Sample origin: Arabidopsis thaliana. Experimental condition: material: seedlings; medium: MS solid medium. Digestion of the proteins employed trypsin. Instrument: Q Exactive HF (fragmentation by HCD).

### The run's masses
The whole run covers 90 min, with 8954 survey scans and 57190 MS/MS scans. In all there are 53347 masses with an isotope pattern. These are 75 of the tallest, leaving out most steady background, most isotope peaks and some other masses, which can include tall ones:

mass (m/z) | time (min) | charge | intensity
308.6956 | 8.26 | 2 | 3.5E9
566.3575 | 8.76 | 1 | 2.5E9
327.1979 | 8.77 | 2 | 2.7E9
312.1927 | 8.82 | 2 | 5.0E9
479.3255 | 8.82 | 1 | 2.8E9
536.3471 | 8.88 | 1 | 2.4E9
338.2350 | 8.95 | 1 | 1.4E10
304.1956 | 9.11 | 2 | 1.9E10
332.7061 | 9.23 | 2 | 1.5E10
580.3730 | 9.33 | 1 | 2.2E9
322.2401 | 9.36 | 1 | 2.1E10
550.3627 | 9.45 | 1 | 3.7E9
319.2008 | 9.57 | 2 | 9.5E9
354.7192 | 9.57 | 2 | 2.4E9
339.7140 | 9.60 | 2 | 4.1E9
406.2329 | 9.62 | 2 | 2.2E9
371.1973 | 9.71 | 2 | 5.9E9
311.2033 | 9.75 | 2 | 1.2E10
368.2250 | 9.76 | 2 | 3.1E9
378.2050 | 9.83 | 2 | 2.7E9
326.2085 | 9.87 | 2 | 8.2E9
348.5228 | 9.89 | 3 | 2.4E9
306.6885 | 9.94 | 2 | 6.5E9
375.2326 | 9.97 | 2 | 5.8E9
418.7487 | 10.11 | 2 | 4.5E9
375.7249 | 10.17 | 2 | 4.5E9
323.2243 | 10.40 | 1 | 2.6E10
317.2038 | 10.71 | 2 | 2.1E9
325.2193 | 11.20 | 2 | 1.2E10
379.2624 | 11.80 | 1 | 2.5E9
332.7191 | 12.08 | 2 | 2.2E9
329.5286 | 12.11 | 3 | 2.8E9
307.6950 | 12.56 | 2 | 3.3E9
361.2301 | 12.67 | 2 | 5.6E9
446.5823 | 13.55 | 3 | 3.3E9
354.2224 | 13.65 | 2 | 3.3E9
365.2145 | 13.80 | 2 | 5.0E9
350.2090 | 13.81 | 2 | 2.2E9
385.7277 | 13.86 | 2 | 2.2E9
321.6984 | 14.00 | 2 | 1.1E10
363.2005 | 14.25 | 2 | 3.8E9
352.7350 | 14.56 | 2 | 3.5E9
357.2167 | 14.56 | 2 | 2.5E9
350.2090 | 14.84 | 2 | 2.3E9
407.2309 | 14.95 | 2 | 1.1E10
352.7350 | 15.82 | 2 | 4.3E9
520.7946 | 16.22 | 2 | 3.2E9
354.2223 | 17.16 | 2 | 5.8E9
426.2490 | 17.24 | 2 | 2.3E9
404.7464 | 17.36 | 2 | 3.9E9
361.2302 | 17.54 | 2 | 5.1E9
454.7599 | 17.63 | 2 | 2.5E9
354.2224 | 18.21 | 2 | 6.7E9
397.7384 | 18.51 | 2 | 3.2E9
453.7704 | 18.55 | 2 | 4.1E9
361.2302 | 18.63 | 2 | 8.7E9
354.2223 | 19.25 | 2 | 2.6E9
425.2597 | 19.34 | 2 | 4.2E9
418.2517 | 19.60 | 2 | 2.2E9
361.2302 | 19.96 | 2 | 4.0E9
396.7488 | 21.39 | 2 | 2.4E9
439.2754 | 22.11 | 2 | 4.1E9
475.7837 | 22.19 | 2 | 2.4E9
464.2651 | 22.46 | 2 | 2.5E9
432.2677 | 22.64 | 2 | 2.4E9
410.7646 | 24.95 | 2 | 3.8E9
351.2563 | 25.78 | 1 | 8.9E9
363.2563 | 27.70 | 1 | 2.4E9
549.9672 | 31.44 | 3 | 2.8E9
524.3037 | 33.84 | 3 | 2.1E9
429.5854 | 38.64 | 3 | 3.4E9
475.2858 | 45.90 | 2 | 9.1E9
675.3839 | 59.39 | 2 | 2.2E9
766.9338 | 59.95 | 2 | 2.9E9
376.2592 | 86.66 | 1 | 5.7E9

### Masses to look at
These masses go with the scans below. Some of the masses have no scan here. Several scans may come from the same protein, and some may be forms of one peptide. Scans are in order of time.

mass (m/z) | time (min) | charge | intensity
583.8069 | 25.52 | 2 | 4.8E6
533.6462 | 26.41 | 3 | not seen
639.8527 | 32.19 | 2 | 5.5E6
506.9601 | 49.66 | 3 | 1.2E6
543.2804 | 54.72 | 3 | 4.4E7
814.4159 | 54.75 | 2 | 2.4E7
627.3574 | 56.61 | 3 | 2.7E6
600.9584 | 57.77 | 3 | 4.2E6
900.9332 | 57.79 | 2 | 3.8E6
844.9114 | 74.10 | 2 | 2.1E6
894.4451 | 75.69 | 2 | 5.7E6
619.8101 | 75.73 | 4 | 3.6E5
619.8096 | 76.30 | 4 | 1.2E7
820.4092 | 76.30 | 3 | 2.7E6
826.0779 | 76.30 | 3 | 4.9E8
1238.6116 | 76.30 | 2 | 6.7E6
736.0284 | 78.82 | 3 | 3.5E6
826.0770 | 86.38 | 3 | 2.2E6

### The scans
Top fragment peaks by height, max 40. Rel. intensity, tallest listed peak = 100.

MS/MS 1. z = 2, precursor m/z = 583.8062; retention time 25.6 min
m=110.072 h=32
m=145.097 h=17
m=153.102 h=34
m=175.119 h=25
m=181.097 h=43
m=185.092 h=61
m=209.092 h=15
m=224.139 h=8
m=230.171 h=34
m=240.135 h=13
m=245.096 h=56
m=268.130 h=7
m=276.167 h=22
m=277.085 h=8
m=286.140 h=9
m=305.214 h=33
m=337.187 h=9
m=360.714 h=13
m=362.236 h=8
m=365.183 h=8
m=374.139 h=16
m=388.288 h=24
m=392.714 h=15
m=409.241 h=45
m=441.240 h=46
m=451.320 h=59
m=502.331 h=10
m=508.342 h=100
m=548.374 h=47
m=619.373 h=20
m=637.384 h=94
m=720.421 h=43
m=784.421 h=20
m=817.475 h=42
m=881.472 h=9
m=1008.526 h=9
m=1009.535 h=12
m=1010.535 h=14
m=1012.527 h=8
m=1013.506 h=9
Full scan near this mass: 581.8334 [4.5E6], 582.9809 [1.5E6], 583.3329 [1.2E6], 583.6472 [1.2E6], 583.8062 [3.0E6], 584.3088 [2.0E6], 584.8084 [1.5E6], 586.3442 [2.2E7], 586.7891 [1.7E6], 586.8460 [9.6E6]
Best candidate: [Acetyl]-AATPM[Oxidation]EGK[TMTpro] - secure
From: thiohydroximate-O-sulfate sulfate/sulfur-lyase (nitrile-forming) (AT9943_LOCUS10409, A0A7G2EIY8)
Fragment ions: 185.09 (b2) | 245.10 (internal-PM[Oxidation]) | 268.13 (b3-H2O) | 277.09 (internal-M[Oxidation]E) | 286.14 (b3) | 305.21 (cleaved tag) | 360.71 (y4-CH4SO^2+) | 365.18 (b4-H2O) | 374.14 (internal-PM[Oxidation]E) | 392.71 (y4^2+) | 409.24 (y5-CH4SO^2+) | 441.24 (y5^2+) | 451.32 (y1) | 508.34 (y2) | 619.37 (y3-H2O) | 637.38 (y3) | 720.42 (y4-CH4SO) | 784.42 (y4) | 817.48 (y5-CH4SO) | 881.47 (y5)

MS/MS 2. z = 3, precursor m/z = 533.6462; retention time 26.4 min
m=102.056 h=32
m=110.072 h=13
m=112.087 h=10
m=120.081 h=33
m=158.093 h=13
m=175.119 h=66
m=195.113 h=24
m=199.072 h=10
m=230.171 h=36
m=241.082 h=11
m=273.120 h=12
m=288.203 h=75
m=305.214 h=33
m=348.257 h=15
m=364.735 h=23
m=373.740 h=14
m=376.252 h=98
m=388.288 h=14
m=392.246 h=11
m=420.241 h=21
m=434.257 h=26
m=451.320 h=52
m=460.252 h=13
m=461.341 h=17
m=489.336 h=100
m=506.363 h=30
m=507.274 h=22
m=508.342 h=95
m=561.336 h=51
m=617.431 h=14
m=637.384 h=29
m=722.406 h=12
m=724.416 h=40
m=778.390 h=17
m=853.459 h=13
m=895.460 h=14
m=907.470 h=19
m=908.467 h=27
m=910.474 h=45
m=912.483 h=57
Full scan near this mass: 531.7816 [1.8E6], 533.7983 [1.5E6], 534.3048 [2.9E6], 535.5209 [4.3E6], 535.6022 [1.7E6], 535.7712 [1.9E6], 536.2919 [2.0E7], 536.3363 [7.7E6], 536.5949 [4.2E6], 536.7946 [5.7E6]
Best candidate: AIK[TMTpro]EESEGK[TMTpro] - secure
From: Glyceraldehyde-3-phosphate dehydrogenase GAPC1, cytosolic (GAPC1, P25858) (or a close relative)
Fragment ions: 102.06 (Imm-E) | 305.21 (cleaved tag) | 364.74 (b4-H2O^2+) | 373.74 (b4^2+) | 451.32 (y1) | 508.34 (y2) | 617.43 (b3) | 637.38 (y3) | 724.42 (y4) | 853.46 (y5)

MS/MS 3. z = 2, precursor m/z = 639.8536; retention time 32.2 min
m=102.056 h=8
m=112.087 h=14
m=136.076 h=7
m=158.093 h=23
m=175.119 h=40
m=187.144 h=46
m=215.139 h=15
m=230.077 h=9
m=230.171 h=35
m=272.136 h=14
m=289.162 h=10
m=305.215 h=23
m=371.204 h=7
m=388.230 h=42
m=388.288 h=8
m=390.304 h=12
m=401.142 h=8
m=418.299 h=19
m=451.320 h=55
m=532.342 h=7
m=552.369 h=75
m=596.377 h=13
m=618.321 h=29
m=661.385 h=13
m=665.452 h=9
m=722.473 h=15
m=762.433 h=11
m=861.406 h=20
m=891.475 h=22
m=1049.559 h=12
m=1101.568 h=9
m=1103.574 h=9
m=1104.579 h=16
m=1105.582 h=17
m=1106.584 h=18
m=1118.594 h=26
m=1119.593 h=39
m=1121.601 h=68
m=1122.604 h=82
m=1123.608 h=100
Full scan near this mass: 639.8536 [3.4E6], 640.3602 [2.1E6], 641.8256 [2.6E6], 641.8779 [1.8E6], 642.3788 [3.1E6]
Best candidate: [TMTpro]-INETEVGGR - secure
From: Small acidic-like protein (At3g02220, Q9SRT8)
Fragment ions: 102.06 (Imm-E) | 112.09 (Imm-R-NH3) | 158.09 (y1-NH3) | 175.12 (y1) | 272.14 (y3-NH3) | 289.16 (y3) | 305.22 (cleaved tag) | 371.20 (y4-NH3) | 388.23 (y4) | 390.30 (a1) | 418.30 (b1) | 532.34 (b2) | 618.32 (y6) | 661.39 (b3) | 762.43 (b4) | 861.41 (y8) | 891.48 (b5) | 1104.58 (b8) | 1105.58 (b8 M+1) | 1106.58 (b8 M+2)

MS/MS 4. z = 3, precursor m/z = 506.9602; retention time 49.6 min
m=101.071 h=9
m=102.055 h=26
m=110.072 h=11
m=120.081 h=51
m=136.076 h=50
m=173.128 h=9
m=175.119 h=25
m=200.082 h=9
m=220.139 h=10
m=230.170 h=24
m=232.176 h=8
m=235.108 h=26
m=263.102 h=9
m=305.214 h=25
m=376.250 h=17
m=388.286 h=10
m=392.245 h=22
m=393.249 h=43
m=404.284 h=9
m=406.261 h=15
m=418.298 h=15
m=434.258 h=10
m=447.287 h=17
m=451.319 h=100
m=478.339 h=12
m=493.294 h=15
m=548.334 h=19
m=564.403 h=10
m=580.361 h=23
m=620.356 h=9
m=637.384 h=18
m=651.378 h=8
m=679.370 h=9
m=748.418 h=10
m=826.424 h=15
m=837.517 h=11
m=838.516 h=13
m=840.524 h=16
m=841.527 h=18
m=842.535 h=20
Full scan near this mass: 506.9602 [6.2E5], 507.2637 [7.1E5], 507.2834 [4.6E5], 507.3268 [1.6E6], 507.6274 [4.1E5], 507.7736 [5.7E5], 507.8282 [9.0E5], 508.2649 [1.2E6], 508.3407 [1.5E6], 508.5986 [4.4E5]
Best candidate: [TMTpro]-AATYDEIK[TMTpro] - secure
From: Glyceraldehyde-3-phosphate dehydrogenase GAPC1, cytosolic (GAPC1, P25858) (or a close relative)
Fragment ions: 102.06 (Imm-E) | 136.08 (Imm-Y) | 305.21 (cleaved tag) | 376.25 (b1) | 447.29 (b2) | 451.32 (y1) | 548.33 (b3) | 564.40 (y2) | 826.42 (b5)

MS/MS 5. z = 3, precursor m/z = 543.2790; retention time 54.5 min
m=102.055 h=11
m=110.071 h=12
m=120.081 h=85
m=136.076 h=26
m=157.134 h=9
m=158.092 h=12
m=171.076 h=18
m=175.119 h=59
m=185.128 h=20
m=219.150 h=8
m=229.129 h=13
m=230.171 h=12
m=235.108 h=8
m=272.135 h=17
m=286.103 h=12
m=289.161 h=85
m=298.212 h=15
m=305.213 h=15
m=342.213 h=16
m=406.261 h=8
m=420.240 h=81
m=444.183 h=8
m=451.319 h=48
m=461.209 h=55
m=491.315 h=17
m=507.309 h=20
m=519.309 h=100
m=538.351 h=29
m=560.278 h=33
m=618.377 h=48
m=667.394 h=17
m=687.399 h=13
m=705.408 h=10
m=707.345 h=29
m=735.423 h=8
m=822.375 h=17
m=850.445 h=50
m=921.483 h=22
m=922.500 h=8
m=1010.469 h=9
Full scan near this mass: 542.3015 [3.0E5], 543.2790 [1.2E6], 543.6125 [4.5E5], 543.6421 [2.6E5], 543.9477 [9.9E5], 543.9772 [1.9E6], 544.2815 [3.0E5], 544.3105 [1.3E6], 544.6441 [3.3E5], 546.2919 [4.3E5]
Best candidate: [TMTpro]-DVVSTDFVGDNR - secure
From: Glyceraldehyde-3-phosphate dehydrogenase GAPC1, cytosolic (GAPC1, P25858) (or a close relative)
Fragment ions: 120.08 (Imm-F) | 158.09 (y1-NH3) | 175.12 (y1) | 272.14 (y2-NH3) | 289.16 (y2) | 305.21 (cleaved tag) | 420.24 (b1) | 444.18 (y4-NH3) | 461.21 (y4) | 491.32 (a2) | 519.31 (b2) | 560.28 (y5) | 618.38 (b3) | 687.40 (b4-H2O) | 705.41 (b4) | 707.35 (y6) | 822.38 (y7) | 921.48 (b6)

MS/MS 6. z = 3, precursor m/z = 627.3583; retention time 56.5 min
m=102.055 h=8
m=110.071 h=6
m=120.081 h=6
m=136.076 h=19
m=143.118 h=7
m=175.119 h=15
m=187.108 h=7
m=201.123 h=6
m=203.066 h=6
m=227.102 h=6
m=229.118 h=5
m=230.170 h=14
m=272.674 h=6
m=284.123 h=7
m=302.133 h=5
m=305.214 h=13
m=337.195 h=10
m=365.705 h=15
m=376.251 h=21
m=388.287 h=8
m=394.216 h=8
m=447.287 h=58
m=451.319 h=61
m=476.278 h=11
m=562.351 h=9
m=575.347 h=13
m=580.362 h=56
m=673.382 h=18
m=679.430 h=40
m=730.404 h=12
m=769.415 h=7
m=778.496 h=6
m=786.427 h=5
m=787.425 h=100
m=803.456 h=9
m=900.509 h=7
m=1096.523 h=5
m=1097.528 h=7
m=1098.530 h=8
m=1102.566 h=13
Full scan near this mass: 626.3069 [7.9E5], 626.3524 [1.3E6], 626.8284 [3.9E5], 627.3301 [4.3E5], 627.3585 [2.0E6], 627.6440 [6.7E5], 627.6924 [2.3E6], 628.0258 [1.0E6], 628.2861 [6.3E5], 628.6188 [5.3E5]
Best candidate: [TMTpro]-AAPEGGISDVVEK[TMTpro] - secure
From: hypothetical protein (AT9943_LOCUS14301, A0A7G2EYL1)
Fragment ions: 102.06 (Imm-E) | 201.12 (internal-IS) | 203.07 (internal-SD) | 227.10 (internal-PE) | 229.12 (internal-VE) | 284.12 (internal-PEG) | 302.13 (internal-SDV) | 305.21 (cleaved tag) | 376.25 (b1) | 447.29 (b2) | 451.32 (y1) | 562.35 (y2-H2O) | 580.36 (y2) | 673.38 (b4) | 679.43 (y3) | 730.40 (b5) | 769.42 (b6-H2O) | 778.50 (y4) | 787.43 (b6) | 900.51 (b7) | 1102.57 (b9)

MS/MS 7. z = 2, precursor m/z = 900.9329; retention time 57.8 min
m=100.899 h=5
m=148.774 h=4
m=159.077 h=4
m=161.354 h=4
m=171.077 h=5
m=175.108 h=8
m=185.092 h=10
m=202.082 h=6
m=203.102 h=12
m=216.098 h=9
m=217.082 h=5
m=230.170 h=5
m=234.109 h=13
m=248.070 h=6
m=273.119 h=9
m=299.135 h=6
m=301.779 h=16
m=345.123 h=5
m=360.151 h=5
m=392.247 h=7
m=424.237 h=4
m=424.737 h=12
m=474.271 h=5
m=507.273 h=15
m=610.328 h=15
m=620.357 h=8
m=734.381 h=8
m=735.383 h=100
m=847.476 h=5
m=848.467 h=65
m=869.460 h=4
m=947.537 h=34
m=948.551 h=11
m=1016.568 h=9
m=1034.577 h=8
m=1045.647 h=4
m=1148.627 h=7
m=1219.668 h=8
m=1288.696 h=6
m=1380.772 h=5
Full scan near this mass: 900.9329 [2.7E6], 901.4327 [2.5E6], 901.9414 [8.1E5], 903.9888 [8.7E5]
Best candidate: [TMTpro]-SDLDIVSNASC[Carbamidomethyl]TTN - secure
From: Glyceraldehyde-3-phosphate dehydrogenase GAPC1, cytosolic (GAPC1, P25858) (or a close relative)
Fragment ions: 159.08 (internal-AS) | 175.11 (internal-TT-CO) | 185.09 (internal-TT-H2O) | 202.08 (internal-SN) | 203.10 (internal-TT) | 216.10 (y2-H2O) | 217.08 (y2-NH3) | 234.11 (y2) | 248.07 (internal-SC[Carbamidomethyl]) | 273.12 (internal-SNA) | 360.15 (internal-SNAS) | 392.25 (b1) | 507.27 (b2) | 620.36 (b3) | 735.38 (b4) | 848.47 (b5) | 947.54 (b6) | 1016.57 (b7-H2O) | 1034.58 (b7)

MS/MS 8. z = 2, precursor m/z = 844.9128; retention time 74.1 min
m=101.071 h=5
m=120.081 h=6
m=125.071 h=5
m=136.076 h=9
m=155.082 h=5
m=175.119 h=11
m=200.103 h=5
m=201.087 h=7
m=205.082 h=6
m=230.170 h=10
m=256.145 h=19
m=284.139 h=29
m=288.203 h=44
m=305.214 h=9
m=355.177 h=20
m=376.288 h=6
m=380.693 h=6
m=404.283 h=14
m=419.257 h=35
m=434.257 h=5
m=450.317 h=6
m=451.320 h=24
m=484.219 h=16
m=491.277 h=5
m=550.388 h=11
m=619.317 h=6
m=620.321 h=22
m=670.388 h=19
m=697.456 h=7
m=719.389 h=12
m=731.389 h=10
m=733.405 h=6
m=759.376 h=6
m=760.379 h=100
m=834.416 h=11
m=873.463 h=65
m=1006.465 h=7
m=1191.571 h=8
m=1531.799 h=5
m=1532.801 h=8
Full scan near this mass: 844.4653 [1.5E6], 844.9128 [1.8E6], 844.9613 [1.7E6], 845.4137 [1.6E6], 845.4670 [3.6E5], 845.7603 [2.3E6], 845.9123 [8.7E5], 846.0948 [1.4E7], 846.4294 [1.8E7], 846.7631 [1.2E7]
Best candidate: [TMTpro]-NPEDIPWAEAGAD - uncertain
From: Glyceraldehyde-3-phosphate dehydrogenase GAPC1, cytosolic (GAPC1, P25858), if the peptide is right
Fragment ions: 200.10 (internal-AGA) | 205.08 (y2) | 305.21 (cleaved tag) | 355.18 (internal-PWA) | 419.26 (b1) | 484.22 (internal-PWAE) | 760.38 (b4) | 873.46 (b5)

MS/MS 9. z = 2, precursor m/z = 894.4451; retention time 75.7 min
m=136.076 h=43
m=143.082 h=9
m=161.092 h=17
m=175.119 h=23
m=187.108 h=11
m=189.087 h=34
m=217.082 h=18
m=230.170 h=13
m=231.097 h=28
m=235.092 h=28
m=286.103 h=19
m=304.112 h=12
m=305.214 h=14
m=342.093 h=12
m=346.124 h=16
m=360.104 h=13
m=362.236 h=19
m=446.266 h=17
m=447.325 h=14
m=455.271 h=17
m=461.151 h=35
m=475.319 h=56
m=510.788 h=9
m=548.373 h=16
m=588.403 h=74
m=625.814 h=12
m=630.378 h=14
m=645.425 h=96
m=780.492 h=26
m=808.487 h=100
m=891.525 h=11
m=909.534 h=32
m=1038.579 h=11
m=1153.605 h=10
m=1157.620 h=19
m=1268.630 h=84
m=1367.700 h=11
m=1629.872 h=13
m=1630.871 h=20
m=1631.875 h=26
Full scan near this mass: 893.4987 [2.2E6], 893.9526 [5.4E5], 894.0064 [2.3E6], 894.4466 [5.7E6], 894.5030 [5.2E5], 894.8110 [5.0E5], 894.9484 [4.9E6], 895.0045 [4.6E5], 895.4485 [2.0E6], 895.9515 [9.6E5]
Best candidate: [TMTpro]-GILGYTEDDVVSTD - secure
From: Glyceraldehyde-3-phosphate dehydrogenase GAPC1, cytosolic (GAPC1, P25858) (or a close relative)
Fragment ions: 136.08 (Imm-Y) | 161.09 (internal-ST-CO) | 187.11 (internal-VS) | 189.09 (internal-ST) | 217.08 (y2-H2O) | 231.10 (internal-TE) | 235.09 (y2) | 304.11 (y3-H2O) | 305.21 (cleaved tag) | 342.09 (internal-EDD-H2O) | 346.12 (internal-TED) | 360.10 (internal-EDD) | 362.24 (b1) | 447.33 (a2) | 461.15 (internal-TEDD) | 475.32 (b2) | 588.40 (b3) | 645.43 (b4) | 780.49 (a5) | 808.49 (b5) | 891.53 (b6-H2O) | 909.53 (b6) | 1038.58 (b7) | 1153.61 (b8) | 1268.63 (b9) | 1367.70 (b10)

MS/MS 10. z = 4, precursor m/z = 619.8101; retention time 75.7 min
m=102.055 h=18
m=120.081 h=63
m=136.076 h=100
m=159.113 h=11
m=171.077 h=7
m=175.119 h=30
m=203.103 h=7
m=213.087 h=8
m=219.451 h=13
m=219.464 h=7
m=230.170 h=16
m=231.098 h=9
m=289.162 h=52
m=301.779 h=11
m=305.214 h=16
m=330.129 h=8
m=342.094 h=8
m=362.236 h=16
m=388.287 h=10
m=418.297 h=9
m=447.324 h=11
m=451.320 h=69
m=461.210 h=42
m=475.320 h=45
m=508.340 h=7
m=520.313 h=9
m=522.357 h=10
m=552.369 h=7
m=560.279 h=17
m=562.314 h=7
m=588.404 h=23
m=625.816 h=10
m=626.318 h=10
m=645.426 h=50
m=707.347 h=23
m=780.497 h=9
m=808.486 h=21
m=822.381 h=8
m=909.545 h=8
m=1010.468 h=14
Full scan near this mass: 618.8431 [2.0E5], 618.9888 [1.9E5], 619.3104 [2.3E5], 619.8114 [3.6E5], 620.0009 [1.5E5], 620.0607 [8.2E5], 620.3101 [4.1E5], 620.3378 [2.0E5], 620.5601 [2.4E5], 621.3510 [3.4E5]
Against scan 9, the neutral mass is about 688.34 Da heavier. Shared peaks include scan 9's b1, b2, b3, b4, b5 and b6.
Best candidate: [TMTpro]-GILGYTEDDVVSTDFVGDNR - secure
From: Glyceraldehyde-3-phosphate dehydrogenase GAPC1, cytosolic (GAPC1, P25858) (or a close relative)
Fragment ions: 102.06 (Imm-E) | 120.08 (Imm-F) | 136.08 (Imm-Y) | 175.12 (y1) | 203.10 (internal-TE-CO) | 213.09 (internal-TE-H2O) | 231.10 (internal-TE) | 289.16 (y2) | 305.21 (cleaved tag) | 330.13 (internal-DDV) | 362.24 (b1) | 447.32 (a2) | 461.21 (y4) | 475.32 (b2) | 560.28 (y5) | 588.40 (b3) | 645.43 (b4) | 707.35 (y6) | 780.50 (a5) | 808.49 (b5) | 822.38 (y7) | 909.55 (b6)

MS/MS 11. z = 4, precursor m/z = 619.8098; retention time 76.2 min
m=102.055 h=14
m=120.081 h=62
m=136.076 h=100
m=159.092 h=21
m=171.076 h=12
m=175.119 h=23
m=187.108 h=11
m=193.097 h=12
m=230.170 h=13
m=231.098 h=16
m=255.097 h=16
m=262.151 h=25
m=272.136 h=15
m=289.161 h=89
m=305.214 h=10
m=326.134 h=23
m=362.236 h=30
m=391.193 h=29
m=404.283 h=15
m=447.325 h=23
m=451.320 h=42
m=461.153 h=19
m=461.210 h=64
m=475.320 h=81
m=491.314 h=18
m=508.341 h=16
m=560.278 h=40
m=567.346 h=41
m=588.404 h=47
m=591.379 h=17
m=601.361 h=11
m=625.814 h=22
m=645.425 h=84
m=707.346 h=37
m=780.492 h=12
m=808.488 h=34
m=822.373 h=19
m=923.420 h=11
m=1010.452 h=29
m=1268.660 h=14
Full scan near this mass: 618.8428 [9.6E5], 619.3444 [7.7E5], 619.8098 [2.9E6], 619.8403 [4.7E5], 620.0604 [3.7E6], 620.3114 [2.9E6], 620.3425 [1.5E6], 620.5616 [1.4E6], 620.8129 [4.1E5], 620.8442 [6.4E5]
The same precursor as scan 10. The peaks in common include scan 10's b4, b5, y1, y2, y4, y5, y6 and y7.
Best candidate: [TMTpro]-GILGYTEDDVVSTDFVGDNR - secure
From: Glyceraldehyde-3-phosphate dehydrogenase GAPC1, cytosolic (GAPC1, P25858) (or a close relative)
Fragment ions: 102.06 (Imm-E) | 120.08 (Imm-F) | 136.08 (Imm-Y) | 175.12 (y1) | 187.11 (internal-VS) | 231.10 (internal-TE) | 272.14 (y2-NH3) | 289.16 (y2) | 305.21 (cleaved tag) | 362.24 (b1) | 447.33 (a2) | 461.15 (internal-TEDD) | 461.21 (y4) | 475.32 (b2) | 560.28 (y5) | 588.40 (b3) | 645.43 (b4) | 707.35 (y6) | 780.49 (a5) | 808.49 (b5) | 822.37 (y7) | 923.42 (y8) | 1010.45 (y9)

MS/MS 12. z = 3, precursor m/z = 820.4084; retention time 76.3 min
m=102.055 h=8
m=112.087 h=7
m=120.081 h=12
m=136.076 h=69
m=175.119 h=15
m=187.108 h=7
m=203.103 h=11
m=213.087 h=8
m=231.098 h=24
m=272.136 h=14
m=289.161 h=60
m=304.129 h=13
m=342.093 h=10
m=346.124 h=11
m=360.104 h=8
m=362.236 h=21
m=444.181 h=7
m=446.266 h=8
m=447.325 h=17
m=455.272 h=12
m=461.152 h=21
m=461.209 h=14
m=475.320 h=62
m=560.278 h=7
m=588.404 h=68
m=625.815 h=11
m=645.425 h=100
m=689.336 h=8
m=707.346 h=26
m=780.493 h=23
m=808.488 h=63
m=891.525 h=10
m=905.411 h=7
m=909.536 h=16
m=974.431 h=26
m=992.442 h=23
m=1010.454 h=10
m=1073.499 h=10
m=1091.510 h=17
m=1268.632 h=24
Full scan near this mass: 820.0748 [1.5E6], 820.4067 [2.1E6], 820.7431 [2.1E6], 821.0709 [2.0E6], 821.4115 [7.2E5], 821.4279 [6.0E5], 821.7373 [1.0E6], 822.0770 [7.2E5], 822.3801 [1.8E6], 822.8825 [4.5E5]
Best candidate: not identified

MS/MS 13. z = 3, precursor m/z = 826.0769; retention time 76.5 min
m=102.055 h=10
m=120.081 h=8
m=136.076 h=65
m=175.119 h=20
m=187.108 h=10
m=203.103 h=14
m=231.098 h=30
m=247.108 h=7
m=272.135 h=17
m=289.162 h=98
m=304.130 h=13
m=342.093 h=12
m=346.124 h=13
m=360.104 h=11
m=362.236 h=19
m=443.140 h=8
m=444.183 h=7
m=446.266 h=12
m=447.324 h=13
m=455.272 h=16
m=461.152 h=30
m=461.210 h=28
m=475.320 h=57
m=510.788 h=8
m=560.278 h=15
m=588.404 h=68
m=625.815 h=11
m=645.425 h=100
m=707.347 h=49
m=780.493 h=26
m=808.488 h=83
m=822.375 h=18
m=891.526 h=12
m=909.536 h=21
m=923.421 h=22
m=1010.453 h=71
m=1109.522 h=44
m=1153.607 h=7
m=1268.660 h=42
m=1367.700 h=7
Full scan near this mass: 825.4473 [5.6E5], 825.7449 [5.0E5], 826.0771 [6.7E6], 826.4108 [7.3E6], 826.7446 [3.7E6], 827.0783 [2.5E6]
Same neutral mass as scan 11, in a different charge state and at about the same time. The peaks in common include scan 11's y1, y2, y4, y5, y6, y7, y8 and y9.
Best candidate: [TMTpro]-GILGYTEDDVVSTDFVGDNR - secure
From: Glyceraldehyde-3-phosphate dehydrogenase GAPC1, cytosolic (GAPC1, P25858) (or a close relative)
Fragment ions: 102.06 (Imm-E) | 120.08 (Imm-F) | 136.08 (Imm-Y) | 175.12 (y1) | 187.11 (internal-VS) | 203.10 (internal-TE-CO) | 231.10 (internal-TE) | 272.14 (y2-NH3) | 289.16 (y2) | 342.09 (internal-EDD-H2O) | 346.12 (internal-TED) | 360.10 (internal-EDD) | 362.24 (b1) | 444.18 (y4-NH3) | 447.32 (a2) | 461.15 (internal-TEDD) | 461.21 (y4) | 475.32 (b2) | 560.28 (y5) | 588.40 (b3) | 645.43 (b4) | 707.35 (y6) | 780.49 (a5) | 808.49 (b5) | 822.38 (y7) | 891.53 (b6-H2O) | 909.54 (b6) | 923.42 (y8) | 1010.45 (y9) | 1109.52 (y10) | 1153.61 (b8) | 1367.70 (b10)

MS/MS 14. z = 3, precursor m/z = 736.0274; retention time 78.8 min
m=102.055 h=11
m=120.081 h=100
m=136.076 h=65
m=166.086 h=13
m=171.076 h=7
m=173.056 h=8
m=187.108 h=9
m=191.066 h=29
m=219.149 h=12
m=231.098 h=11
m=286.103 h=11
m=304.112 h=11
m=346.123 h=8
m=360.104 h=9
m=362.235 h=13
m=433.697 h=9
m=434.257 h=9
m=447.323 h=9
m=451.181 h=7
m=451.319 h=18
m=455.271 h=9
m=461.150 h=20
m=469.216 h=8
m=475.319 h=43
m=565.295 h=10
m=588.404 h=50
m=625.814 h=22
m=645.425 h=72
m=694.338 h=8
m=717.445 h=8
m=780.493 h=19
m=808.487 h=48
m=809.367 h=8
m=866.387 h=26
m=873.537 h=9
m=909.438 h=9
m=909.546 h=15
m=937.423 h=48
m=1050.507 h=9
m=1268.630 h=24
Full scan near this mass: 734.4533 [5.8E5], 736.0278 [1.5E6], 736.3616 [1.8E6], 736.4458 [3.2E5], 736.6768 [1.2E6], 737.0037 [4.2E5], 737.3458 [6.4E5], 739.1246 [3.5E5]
Compared with scan 13, this peptide measures about 270.15 Da lighter. Recurring here: scan 13's b1, b2, b3, b4 and b5. Moved by the same mass: scan 13's y4 to 191.07 (y2 here).
Best candidate: [TMTpro]-GILGYTEDDVVSTDFVGD - probable
From: Glyceraldehyde-3-phosphate dehydrogenase GAPC1, cytosolic (GAPC1, P25858) (or a close relative)
Fragment ions: 102.06 (Imm-E) | 120.08 (Imm-F) | 136.08 (Imm-Y) | 173.06 (y2-H2O) | 187.11 (internal-VS) | 191.07 (y2) | 231.10 (internal-TE) | 286.10 (internal-STD-H2O) | 304.11 (internal-STD) | 346.12 (internal-TED) | 360.10 (internal-EDD) | 362.24 (b1) | 447.32 (a2) | 451.18 (internal-GYTE) | 461.15 (internal-TEDD) | 475.32 (b2) | 588.40 (b3) | 645.43 (b4) | 780.49 (a5) | 808.49 (b5) | 1268.63 (b9)

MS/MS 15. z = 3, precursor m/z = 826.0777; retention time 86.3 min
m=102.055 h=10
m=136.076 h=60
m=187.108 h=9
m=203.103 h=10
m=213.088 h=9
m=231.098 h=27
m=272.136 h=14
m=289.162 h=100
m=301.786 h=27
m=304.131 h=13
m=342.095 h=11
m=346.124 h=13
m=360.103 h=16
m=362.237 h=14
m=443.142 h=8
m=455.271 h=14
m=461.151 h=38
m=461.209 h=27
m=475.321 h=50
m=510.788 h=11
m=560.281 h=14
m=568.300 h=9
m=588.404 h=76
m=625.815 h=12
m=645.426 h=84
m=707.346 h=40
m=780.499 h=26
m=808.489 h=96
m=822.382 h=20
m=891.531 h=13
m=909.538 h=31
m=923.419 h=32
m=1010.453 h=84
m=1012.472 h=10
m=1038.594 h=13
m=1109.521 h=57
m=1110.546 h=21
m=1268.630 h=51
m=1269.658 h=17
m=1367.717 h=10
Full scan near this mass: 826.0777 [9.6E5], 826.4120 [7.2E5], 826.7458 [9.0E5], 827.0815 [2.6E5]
Same neutral mass as scan 10, in a different charge state, but 11 min later. Shared peaks include scan 10's b4, b5, b6, y2, y4, y5, y6 and y7.
Best candidate: [TMTpro]-GILGYTEDDVVSTDFVGDNR - secure
From: Glyceraldehyde-3-phosphate dehydrogenase GAPC1, cytosolic (GAPC1, P25858) (or a close relative)
Fragment ions: 102.06 (Imm-E) | 136.08 (Imm-Y) | 187.11 (internal-VS) | 203.10 (internal-TE-CO) | 213.09 (internal-TE-H2O) | 231.10 (internal-TE) | 272.14 (y2-NH3) | 289.16 (y2) | 342.10 (internal-EDD-H2O) | 346.12 (internal-TED) | 360.10 (internal-EDD) | 362.24 (b1) | 461.15 (internal-TEDD) | 461.21 (y4) | 475.32 (b2) | 560.28 (y5) | 588.40 (b3) | 645.43 (b4) | 707.35 (y6) | 780.50 (a5) | 808.49 (b5) | 822.38 (y7) | 891.53 (b6-H2O) | 909.54 (b6) | 923.42 (y8) | 1010.45 (y9) | 1109.52 (y10) | 1268.63 (b9) | 1367.72 (b10)

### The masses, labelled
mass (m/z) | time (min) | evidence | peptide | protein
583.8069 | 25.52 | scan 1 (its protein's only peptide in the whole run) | [Acetyl]-AATPM[Oxidation]EGK[TMTpro] | thiohydroximate-O-sulfate sulfate/sulfur-lyase (nitrile-forming) (A0A7G2EIY8) (rests on one peptide)
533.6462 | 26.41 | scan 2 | AIK[TMTpro]EESEGK[TMTpro] | GAPC1 (or a close relative)
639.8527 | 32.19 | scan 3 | [TMTpro]-INETEVGGR | Small acidic-like protein (Q9SRT8)
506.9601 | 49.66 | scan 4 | [TMTpro]-AATYDEIK[TMTpro] | GAPC1 (or a close relative)
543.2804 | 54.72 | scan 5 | [TMTpro]-DVVSTDFVGDNR | GAPC1 (or a close relative)
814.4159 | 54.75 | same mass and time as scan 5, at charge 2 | [TMTpro]-DVVSTDFVGDNR | GAPC1 (or a close relative)
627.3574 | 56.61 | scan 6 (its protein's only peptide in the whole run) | [TMTpro]-AAPEGGISDVVEK[TMTpro] | hypothetical protein (A0A7G2EYL1) (rests on one peptide)
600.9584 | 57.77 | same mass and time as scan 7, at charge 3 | [TMTpro]-SDLDIVSNASC[Carbamidomethyl]TTN | GAPC1 (or a close relative)
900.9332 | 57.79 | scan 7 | [TMTpro]-SDLDIVSNASC[Carbamidomethyl]TTN | GAPC1 (or a close relative)
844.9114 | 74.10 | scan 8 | [TMTpro]-NPEDIPWAEAGAD (uncertain) | GAPC1, if the peptide is right
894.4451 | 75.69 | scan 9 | [TMTpro]-GILGYTEDDVVSTD | GAPC1 (or a close relative)
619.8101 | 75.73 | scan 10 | [TMTpro]-GILGYTEDDVVSTDFVGDNR | GAPC1 (or a close relative)
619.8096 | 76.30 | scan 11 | [TMTpro]-GILGYTEDDVVSTDFVGDNR | GAPC1 (or a close relative)
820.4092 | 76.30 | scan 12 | not assigned | -
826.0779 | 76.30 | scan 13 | [TMTpro]-GILGYTEDDVVSTDFVGDNR | GAPC1 (or a close relative)
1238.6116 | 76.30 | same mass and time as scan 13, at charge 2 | [TMTpro]-GILGYTEDDVVSTDFVGDNR | GAPC1 (or a close relative)
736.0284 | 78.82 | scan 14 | [TMTpro]-GILGYTEDDVVSTDFVGD | GAPC1 (or a close relative)
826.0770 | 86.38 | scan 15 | [TMTpro]-GILGYTEDDVVSTDFVGDNR | GAPC1 (or a close relative)

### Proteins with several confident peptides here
- Scans 2, 4, 5, 7, 9, 10, 11, 13, 14 and 15: 7 peptides of Glyceraldehyde-3-phosphate dehydrogenase GAPC1, cytosolic (GAPC1, P25858). These scans cover residues 146-159, 256-263, 265-273 and 276-295 of its 338 residues. Each could also come from a close relative. Scan 8 may belong here too.